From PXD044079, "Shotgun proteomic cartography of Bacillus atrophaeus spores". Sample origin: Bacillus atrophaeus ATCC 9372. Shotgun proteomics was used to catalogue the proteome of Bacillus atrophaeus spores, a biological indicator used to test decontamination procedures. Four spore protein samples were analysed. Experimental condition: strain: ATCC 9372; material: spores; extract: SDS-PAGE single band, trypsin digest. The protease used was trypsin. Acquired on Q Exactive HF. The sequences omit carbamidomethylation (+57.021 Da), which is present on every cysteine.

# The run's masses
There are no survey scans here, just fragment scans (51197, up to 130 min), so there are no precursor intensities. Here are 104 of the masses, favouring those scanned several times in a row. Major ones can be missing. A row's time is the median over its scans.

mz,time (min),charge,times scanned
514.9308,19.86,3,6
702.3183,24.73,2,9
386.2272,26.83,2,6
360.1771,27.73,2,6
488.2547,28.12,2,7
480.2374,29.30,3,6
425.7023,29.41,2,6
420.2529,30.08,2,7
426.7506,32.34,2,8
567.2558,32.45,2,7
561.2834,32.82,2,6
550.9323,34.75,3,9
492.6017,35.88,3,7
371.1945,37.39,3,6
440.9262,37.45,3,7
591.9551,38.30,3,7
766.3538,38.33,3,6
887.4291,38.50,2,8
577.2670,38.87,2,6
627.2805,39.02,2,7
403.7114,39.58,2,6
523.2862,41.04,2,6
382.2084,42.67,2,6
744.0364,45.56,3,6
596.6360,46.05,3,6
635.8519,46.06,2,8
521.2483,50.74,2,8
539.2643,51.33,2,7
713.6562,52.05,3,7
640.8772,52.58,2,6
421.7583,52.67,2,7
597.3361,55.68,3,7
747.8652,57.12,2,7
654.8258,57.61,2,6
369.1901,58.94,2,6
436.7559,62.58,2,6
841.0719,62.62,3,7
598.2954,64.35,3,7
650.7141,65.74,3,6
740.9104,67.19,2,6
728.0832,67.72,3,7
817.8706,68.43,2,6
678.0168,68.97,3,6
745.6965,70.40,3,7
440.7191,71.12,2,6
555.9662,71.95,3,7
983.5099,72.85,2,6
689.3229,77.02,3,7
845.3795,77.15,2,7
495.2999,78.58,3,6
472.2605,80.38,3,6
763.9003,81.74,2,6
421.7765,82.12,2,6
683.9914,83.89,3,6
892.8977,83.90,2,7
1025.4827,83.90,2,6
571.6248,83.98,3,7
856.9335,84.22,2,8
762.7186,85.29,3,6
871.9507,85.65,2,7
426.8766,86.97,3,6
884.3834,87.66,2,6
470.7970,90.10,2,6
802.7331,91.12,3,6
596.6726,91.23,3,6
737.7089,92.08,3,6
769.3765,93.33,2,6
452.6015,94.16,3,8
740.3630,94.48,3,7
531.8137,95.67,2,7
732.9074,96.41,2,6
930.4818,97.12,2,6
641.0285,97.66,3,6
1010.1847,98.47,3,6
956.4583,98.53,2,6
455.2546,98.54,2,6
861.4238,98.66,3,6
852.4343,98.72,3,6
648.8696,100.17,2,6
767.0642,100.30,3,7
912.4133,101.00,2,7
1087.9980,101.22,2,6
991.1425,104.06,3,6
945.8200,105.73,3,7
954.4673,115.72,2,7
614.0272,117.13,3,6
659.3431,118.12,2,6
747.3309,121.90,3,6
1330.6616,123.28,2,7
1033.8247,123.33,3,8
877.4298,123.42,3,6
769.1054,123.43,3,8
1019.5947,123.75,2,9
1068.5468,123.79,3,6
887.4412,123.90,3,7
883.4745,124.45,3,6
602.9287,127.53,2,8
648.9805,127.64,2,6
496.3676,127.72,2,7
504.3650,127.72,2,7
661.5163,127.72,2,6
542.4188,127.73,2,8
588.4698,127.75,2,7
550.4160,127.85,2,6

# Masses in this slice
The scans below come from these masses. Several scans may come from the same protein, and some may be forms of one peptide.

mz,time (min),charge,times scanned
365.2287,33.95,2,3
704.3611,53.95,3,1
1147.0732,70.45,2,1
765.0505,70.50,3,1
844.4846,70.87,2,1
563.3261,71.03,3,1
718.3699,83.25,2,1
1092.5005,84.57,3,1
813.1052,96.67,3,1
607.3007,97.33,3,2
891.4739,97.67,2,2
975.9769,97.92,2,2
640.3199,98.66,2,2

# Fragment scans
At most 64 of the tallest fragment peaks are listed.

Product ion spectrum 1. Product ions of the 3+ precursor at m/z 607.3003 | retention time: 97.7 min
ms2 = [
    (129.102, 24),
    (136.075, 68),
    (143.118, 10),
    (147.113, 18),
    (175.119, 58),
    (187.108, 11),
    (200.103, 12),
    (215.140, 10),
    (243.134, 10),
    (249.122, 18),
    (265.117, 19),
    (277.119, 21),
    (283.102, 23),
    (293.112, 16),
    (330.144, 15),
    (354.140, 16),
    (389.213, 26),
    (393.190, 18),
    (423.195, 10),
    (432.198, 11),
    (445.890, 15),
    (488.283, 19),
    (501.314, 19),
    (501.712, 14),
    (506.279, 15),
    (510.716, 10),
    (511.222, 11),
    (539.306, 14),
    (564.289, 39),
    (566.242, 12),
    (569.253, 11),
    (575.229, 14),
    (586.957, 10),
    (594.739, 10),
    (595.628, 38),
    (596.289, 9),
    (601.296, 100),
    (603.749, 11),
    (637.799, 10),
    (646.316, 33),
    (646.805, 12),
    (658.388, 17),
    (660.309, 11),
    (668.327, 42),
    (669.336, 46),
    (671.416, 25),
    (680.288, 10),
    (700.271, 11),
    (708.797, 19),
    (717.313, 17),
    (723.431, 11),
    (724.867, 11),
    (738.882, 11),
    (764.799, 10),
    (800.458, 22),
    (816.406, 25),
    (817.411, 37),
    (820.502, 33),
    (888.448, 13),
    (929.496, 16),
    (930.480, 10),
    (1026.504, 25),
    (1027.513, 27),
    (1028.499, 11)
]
Best hit: EGNALPVTAEEGINVIR, carrying a calcium ion in place of two protons (+37.947 Da) at an undetermined site - 0.40 or something unlisted - 0.60
Ion assignments:
| m/z | ion |
|---|---|
| 601.296 | p-H2O(3+) |
| 175.119 | y1 |
| 668.327 | y12(2+) |
| 817.411 | y15(2+) |
| 671.416 | y6 |
| 283.102 | b3-H2O |
| 800.458 | y7 |
| 501.314 | y4 |
| 354.140 | b4-H2O |
| 724.867 | y13(2+) |

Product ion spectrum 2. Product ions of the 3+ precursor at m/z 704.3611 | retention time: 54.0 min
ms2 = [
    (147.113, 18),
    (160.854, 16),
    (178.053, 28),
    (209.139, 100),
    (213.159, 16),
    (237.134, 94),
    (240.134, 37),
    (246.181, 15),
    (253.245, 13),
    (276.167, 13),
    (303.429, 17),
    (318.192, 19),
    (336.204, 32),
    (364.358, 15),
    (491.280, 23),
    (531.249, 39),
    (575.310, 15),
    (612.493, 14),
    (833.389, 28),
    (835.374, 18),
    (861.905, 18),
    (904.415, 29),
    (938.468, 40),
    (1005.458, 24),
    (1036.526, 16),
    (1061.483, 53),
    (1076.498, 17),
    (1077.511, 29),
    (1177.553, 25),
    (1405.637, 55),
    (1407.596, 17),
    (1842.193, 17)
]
Best hit: HVVIEKPMTATAEEGEELK - 0.99
Ion assignments:
| m/z | ion |
|---|---|
| 209.139 | a2 |
| 237.134 | b2 |
| 1405.637 | y13 |
| 336.204 | b3 |
| 904.415 | y8 |
| 833.389 | y7 |
| 1177.553 | y11 |
| 1005.458 | y9 |
| 318.192 | b3-H2O |
| 147.113 | y1 |
| 861.905 | b16(2+) |
| 1076.498 | y10 |
| 213.159 | VI internal |
| 575.310 | y5 |

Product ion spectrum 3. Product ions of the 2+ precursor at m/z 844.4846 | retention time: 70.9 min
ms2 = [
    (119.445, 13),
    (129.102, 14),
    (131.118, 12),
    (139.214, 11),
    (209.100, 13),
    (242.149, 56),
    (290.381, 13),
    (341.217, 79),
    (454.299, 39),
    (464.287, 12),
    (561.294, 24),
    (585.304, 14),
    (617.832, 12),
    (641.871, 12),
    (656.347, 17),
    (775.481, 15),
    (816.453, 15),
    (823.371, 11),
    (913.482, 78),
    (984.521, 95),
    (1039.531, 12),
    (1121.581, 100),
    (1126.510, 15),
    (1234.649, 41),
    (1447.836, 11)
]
Best hit: LQVILHAGSIAAANGPR - 0.99
Ion assignments:
| m/z | ion |
|---|---|
| 1121.581 | y12 |
| 984.521 | y11 |
| 341.217 | b3 |
| 913.482 | y10 |
| 242.149 | b2 |
| 1234.649 | y13 |
| 454.299 | b4 |
| 561.294 | y12(2+) |
| 656.347 | y7 |
| 775.481 | b7 |
| 585.304 | y6 |
| 617.832 | y13(2+) |

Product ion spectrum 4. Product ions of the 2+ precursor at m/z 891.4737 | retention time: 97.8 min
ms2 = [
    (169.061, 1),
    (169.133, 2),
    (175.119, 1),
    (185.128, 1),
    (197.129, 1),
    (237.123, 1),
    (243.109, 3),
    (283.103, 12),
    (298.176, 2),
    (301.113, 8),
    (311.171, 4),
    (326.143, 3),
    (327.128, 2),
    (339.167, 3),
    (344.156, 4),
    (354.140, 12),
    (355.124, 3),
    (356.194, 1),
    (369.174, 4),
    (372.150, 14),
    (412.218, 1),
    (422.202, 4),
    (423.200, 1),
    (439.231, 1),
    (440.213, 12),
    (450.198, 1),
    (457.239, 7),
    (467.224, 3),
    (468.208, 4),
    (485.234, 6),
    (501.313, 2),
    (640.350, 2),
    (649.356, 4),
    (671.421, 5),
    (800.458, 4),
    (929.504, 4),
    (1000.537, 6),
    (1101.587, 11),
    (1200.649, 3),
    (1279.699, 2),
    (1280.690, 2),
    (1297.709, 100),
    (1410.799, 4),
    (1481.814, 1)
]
Best hit: EGNALPVTAEEGINVIR - 0.99
Ion assignments:
| m/z | ion |
|---|---|
| 1297.709 | y12 |
| 372.150 | b4 |
| 354.140 | b4-H2O |
| 283.103 | b3-H2O |
| 1101.587 | y10 |
| 301.113 | b3 |
| 457.239 | a5 |
| 1000.537 | y9 |
| 485.234 | b5 |
| 671.421 | y6 |
| 929.504 | y8 |
| 468.208 | b5-NH3 |
| 649.356 | y12(2+) |
| 1410.799 | y13 |
| 800.458 | y7 |
| 344.156 | a4 |
| 243.109 | GNA internal |
| 467.224 | b5-H2O |
| 1200.649 | y11 |
| 355.124 | b4-NH3 |
| 169.133 | PV-CO internal |
| 1280.690 | y12-NH3 |
| 1279.699 | y12-H2O |
| 640.350 | y12-H2O(2+) |
| 501.313 | y4 |
| 298.176 | PVT internal |
| 175.119 | y1 |
| 356.194 | GNAL internal |
| 185.128 | AL internal |
| 169.061 | b2-H2O |
| 197.129 | PV internal |
| 1481.814 | y14 |

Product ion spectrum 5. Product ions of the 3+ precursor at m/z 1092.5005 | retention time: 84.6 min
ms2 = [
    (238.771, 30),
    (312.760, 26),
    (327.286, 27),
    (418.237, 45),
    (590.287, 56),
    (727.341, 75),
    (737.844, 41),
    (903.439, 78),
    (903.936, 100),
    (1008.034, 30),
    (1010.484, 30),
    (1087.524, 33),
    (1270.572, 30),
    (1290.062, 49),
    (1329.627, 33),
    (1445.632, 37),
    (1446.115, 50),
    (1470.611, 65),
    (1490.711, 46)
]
Best hit: AGEKPVDDNWGADDPAFYGELTTVHGDDRK - 0.60 or something unlisted - 0.40
Ion assignments:
| m/z | ion |
|---|---|
| 903.936 | y16(2+) iso1 |
| 903.439 | y16(2+) |
| 727.341 | y6 |
| 1470.611 | b14 |
| 590.287 | y5 |
| 1290.062 | y23(2+) |
| 1490.711 | y13 |
| 418.237 | y3 |
| 1445.632 | y26(2+) |
| 1010.484 | y9-H2O |

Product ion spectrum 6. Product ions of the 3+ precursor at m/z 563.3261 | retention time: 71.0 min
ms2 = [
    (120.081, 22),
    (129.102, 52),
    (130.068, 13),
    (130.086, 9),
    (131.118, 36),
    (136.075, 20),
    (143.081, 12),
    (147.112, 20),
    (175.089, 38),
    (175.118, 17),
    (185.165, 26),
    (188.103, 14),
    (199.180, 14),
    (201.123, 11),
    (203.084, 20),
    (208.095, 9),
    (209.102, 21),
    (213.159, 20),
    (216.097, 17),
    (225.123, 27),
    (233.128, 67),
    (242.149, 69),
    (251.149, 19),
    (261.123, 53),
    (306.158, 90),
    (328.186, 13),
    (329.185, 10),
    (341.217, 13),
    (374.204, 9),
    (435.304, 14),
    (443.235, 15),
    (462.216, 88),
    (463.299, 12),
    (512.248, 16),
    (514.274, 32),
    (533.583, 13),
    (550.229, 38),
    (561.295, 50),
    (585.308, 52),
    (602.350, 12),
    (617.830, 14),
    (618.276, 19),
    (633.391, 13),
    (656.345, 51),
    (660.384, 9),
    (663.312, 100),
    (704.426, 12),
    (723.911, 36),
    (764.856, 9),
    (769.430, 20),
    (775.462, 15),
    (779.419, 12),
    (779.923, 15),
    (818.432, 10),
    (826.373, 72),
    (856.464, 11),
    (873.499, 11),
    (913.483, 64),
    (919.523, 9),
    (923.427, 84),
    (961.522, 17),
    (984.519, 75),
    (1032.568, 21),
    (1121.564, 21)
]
Same neutral mass as scan 3, in a different charge state and at about the same time. The peaks in common include that scan's b2, b3, y6, y7, y10, y11, y12(2+) and y13(2+).
Best hit: LQVILHAGSIAAANGPR - 0.99
Ion assignments:
| m/z | ion |
|---|---|
| 984.519 | y11 |
| 242.149 | b2 |
| 913.483 | y10 |
| 585.308 | y6 |
| 656.345 | y7 |
| 561.295 | y12(2+) |
| 723.911 | y15(2+) |
| 514.274 | y5 |
| 225.123 | b2-NH3 |
| 769.430 | y8 |
| 216.097 | AGS internal |
| 175.118 | y1 |
| 443.235 | y4 |
| 779.923 | y16-NH3(2+) iso1 |
| 617.830 | y13(2+) |
| 341.217 | b3 |
| 463.299 | VILH internal |
| 779.419 | y16-NH3(2+) |
| 856.464 | y9 |

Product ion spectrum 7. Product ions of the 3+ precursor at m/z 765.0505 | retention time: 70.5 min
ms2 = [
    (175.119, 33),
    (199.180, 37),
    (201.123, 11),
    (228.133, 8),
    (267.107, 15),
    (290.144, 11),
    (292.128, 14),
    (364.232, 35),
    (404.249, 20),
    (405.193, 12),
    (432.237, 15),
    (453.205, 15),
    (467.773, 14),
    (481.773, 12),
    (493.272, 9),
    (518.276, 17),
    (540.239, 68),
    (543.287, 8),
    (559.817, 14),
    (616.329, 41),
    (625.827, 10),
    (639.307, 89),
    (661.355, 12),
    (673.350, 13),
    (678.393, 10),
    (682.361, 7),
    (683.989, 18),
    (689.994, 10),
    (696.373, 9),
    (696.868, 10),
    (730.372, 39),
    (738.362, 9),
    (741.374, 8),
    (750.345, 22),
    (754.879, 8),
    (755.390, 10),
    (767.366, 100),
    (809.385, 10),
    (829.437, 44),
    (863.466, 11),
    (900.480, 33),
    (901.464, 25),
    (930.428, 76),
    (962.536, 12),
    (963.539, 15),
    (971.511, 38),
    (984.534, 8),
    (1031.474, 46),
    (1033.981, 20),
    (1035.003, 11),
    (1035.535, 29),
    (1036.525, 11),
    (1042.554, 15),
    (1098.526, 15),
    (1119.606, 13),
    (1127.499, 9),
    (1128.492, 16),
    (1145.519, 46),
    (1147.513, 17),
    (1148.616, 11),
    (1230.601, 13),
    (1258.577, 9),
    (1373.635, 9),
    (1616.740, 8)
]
Best hit: LIHEGKLEDINTYQVSYDR - 0.99
Ion assignments:
| m/z | ion |
|---|---|
| 767.366 | y6 |
| 639.307 | y5 |
| 930.428 | y7 |
| 540.239 | y4 |
| 1031.474 | y8 |
| 1145.519 | y9 |
| 199.180 | a2 |
| 364.232 | b3 |
| 175.119 | y1 |
| 1035.535 | b9 |
| 750.345 | y6-NH3 |
| 1033.981 | y17(2+) |
| 518.276 | b9(2+) |
| 1128.492 | y9-NH3 |
| 267.107 | HE internal |
| 453.205 | y3 |
| 292.128 | YQ internal |
| 673.350 | b12-H2O(2+) |
| 661.355 | b6-NH3 |
| 290.144 | y2 |
| 1148.616 | b10 |
| 755.390 | b13-NH3(2+) |
| 678.393 | b6 |
| 1373.635 | y11 |
| 1127.499 | y9-H2O |
| 493.272 | b4 |
| 228.133 | IN internal |
| 754.879 | b13-H2O(2+) |
| 682.361 | b12(2+) |

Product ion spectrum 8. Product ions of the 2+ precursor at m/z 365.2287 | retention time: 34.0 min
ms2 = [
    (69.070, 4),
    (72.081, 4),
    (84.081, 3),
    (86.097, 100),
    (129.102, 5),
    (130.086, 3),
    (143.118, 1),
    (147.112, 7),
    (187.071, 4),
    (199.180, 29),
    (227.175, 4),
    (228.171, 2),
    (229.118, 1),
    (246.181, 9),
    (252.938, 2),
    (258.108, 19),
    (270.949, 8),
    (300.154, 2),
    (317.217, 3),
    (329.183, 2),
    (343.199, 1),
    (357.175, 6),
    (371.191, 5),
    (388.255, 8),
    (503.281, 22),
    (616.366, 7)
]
Best hit: IIDAAVK - 0.99
Ion assignments:
| m/z | ion |
|---|---|
| 86.097 | imm L/I |
| 199.180 | a2 |
| 503.281 | y5 |
| 258.108 | DAA internal |
| 246.181 | y2 |
| 388.255 | y4 |
| 147.112 | y1 |
| 616.366 | y6 |
| 357.175 | DAAV internal |
| 129.102 | y1-H2O |
| 371.191 | IDAA internal |
| 227.175 | b2 |
| 187.071 | DA internal |
| 72.081 | imm V |
| 84.081 | imm K-NH3 |
| 317.217 | y3 |
| 130.086 | y1-NH3 |
| 300.154 | IDA internal |
| 228.171 | y2-H2O |
| 229.118 | ID internal |

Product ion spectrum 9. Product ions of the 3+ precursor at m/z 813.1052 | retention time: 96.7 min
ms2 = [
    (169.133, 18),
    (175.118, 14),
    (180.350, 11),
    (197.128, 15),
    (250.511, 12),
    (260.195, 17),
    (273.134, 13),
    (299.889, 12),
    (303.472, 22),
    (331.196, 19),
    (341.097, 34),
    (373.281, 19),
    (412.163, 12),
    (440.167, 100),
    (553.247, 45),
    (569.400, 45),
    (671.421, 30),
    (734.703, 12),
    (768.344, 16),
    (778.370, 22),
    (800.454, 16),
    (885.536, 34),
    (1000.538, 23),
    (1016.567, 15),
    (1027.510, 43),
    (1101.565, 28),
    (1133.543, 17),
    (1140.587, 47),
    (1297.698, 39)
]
Against scan 4, this peptide measures about 655.36 Da heavier. The peaks in common include that scan's y1, y6, y7, y9, y10 and y12. Shifted by that mass: that scan's b4 to 1027.510 (b10 here), b5 to 1140.587 (b11 here).
Best hit: IADSIREGNALPVTAEEGINVIR - 0.90
Ion assignments:
| m/z | ion |
|---|---|
| 1140.587 | b11 |
| 1027.510 | b10 |
| 1297.698 | y12 |
| 671.421 | y6 |
| 1101.565 | y10 |
| 1000.538 | y9 |
| 800.454 | y7 |
| 175.118 | y1 |

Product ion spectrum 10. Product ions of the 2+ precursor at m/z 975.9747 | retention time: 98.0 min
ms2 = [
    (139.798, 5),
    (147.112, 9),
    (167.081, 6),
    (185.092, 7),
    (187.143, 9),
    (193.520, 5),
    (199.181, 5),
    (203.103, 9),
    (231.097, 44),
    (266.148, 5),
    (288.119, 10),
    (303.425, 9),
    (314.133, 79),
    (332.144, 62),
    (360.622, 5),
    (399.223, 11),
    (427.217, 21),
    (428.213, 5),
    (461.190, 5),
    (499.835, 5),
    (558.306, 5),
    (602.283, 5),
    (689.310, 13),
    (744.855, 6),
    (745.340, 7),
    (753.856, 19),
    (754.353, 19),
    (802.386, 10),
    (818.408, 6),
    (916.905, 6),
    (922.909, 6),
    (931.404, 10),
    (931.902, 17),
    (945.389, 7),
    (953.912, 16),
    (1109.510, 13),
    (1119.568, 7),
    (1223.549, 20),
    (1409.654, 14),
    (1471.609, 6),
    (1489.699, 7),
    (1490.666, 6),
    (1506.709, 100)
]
Best hit: TETIPSVNGSYLSYYEK - 0.99
Ion assignments:
| m/z | ion |
|---|---|
| 1506.709 | y13 |
| 314.133 | b3-H2O |
| 332.144 | b3 |
| 231.097 | b2 |
| 427.217 | b4-H2O |
| 1223.549 | y10 |
| 754.353 | y13(2+) iso1 |
| 753.856 | y13(2+) |
| 1409.654 | y12 |
| 689.310 | y5 |
| 1109.510 | y9 |
| 399.223 | TIPS internal |
| 802.386 | y6 |
| 147.112 | y1 |
| 203.103 | a2 |
| 745.340 | y13-NH3(2+) |
| 185.092 | PS internal |
| 744.855 | y13-H2O(2+) |
| 167.081 | PS-H2O internal |
| 602.283 | y4 |

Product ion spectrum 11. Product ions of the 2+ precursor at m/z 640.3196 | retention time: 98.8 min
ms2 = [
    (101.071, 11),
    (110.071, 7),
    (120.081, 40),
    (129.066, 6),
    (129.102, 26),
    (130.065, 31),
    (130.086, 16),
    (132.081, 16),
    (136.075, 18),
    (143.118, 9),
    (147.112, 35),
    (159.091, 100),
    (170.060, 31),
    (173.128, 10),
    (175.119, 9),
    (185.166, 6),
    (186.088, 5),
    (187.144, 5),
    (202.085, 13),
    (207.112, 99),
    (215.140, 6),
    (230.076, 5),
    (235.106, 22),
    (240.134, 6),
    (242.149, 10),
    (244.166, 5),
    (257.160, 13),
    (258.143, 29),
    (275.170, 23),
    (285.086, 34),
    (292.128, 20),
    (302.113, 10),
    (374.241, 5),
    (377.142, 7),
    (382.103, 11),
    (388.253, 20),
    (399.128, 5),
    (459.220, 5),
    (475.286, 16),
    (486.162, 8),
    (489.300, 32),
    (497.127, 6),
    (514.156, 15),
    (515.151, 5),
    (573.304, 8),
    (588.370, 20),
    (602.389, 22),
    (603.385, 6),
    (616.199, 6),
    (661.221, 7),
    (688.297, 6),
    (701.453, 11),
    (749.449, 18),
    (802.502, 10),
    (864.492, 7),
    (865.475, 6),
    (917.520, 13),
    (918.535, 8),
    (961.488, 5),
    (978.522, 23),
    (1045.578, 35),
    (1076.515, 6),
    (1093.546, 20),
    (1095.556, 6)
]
Best hit: WDNDFLTIQK - 0.99
Ion assignments:
| m/z | ion |
|---|---|
| 159.091 | imm W |
| 120.081 | imm F |
| 147.112 | y1 |
| 489.300 | y4 |
| 258.143 | y2-NH3 |
| 129.102 | y1-H2O |
| 275.170 | y2 |
| 978.522 | y8 |
| 602.389 | y5 |
| 388.253 | y3 |
| 1093.546 | y9 |
| 749.449 | y6 |
| 475.286 | FLTI internal |
| 130.086 | y1-NH3 |
| 514.156 | b4-NH3 |
| 257.160 | y2-H2O |
| 101.071 | imm Q |
| 242.149 | IQ internal |
| 302.113 | b2 |
| 661.221 | b5-NH3 |
| 377.142 | NDF internal |
| 1076.515 | y9-NH3 |
| 215.140 | LT internal |
| 187.144 | LT-CO internal |
| 961.488 | y8-NH3 |
| 399.128 | b3-NH3 |
| 230.076 | DN internal |

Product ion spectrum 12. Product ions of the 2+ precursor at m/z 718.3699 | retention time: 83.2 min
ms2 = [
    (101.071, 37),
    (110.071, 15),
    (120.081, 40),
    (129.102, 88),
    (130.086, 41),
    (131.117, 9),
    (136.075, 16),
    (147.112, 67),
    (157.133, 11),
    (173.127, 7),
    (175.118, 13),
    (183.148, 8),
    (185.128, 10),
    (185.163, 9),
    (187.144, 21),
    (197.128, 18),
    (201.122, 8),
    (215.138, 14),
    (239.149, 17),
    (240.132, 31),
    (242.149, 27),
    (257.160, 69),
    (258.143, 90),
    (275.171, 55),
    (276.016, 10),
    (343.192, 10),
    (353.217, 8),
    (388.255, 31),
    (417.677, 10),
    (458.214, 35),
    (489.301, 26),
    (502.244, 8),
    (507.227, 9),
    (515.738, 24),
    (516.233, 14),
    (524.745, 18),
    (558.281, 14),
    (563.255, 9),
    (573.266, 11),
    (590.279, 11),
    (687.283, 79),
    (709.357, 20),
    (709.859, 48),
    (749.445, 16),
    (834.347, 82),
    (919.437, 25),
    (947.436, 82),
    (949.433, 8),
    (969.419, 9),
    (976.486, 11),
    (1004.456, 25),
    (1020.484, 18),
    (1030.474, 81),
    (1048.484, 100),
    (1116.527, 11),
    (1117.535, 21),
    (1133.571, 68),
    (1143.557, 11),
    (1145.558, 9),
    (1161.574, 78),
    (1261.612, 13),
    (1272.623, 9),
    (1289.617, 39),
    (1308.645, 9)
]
Against scan 11, this peptide measures about 156.10 Da heavier. The peaks in common include that scan's y1, y2, y3 and y4. Shifted by that mass: that scan's b2 to 458.214 (b3 here).
Best hit: RWDNDFLTIQK - 0.99
Ion assignments:
| m/z | ion |
|---|---|
| 1048.484 | b8 |
| 258.143 | y2-NH3 |
| 129.102 | y1-H2O |
| 947.436 | b7 |
| 834.347 | b6 |
| 1030.474 | b8-H2O |
| 687.283 | b5 |
| 1161.574 | b9 |
| 257.160 | y2-H2O |
| 1133.571 | a9 |
| 147.112 | y1 |
| 275.171 | y2 |
| 709.859 | p-NH3(2+) |
| 130.086 | y1-NH3 |
| 120.081 | imm F |
| 1289.617 | b10 |
| 101.071 | imm Q |
| 458.214 | b3 |
| 388.255 | y3 |
| 242.149 | IQ internal |
| 489.301 | y4 |
| 919.437 | a7 |
| 515.738 | b8-H2O(2+) |
| 187.144 | LT-CO internal |
| 709.357 | p-H2O(2+) |
| 197.128 | LT-H2O internal |
| 524.745 | b8(2+) |
| 1020.484 | a8 |
| 516.233 | b8-NH3(2+) |
| 215.138 | LT internal |
| 1261.612 | y10-H2O |
| 1143.557 | b9-H2O |
| 417.677 | b6(2+) |

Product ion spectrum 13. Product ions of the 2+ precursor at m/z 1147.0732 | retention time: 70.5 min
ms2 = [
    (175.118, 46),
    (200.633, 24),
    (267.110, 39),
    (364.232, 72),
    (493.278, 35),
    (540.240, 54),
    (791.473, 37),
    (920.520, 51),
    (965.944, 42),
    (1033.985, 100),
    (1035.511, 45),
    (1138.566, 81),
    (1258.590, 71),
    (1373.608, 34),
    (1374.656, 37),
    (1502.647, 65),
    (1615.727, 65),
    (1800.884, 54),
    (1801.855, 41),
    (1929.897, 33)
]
The same neutral mass as scan 7, at another charge and at about the same time. Shared peaks include that scan's b3, b4, y1, y4, y11 and y17(2+).
Best hit: LIHEGKLEDINTYQVSYDR - 0.90
Ion assignments:
| m/z | ion |
|---|---|
| 1033.985 | y17(2+) |
| 1138.566 | p-NH3(2+) |
| 364.232 | b3 |
| 1258.590 | y10 |
| 1502.647 | y12 |
| 1615.727 | y13 |
| 540.240 | y4 |
| 1800.884 | y15 |
| 920.520 | b8 |
| 175.118 | y1 |
| 791.473 | b7 |
| 493.278 | b4 |
| 1373.608 | y11 |
| 1929.897 | y16 |

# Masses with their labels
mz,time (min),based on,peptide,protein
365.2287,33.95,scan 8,IIDAAVK,Oxidoreductase (A0ABM5M1E2)
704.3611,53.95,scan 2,HVVIEKPMTATAEEGEELK,Oxidoreductase (A0ABM5M1E2)
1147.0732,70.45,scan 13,LIHEGKLEDINTYQVSYDR,Oxidoreductase (A0ABM5M1E2)
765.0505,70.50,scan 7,LIHEGKLEDINTYQVSYDR,Oxidoreductase (A0ABM5M1E2)
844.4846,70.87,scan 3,LQVILHAGSIAAANGPR,Oxidoreductase (A0ABM5M1E2)
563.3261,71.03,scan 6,LQVILHAGSIAAANGPR,Oxidoreductase (A0ABM5M1E2)
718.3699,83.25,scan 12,RWDNDFLTIQK,Oxidoreductase (A0ABM5M1E2)
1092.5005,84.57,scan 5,AGEKPVDDNWGADDPAFYGELTTVHGDDRK (uncertain),"Oxidoreductase (A0ABM5M1E2), if the peptide is right"
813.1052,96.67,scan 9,IADSIREGNALPVTAEEGINVIR,Oxidoreductase (A0ABM5M1E2)
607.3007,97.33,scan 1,EGNALPVTAEEGINVIR + a calcium ion in place of two protons (+37.947 Da) (site open) (only a guess),"Oxidoreductase (A0ABM5M1E2), if the peptide is right"
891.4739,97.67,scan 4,EGNALPVTAEEGINVIR,Oxidoreductase (A0ABM5M1E2)
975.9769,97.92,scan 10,TETIPSVNGSYLSYYEK,Oxidoreductase (A0ABM5M1E2)
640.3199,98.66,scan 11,WDNDFLTIQK,Oxidoreductase (A0ABM5M1E2)

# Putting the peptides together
- Scans 2, 3, 4, 6, 7, 8, 9, 10, 11, 12 and 13: 9 peptides of Oxidoreductase (BATR1942_14725, A0ABM5M1E2). These scans cover residues 89-107, 124-153, 220-236 and 290-336 of its 348 residues. Scans 1 and 5 may belong here too.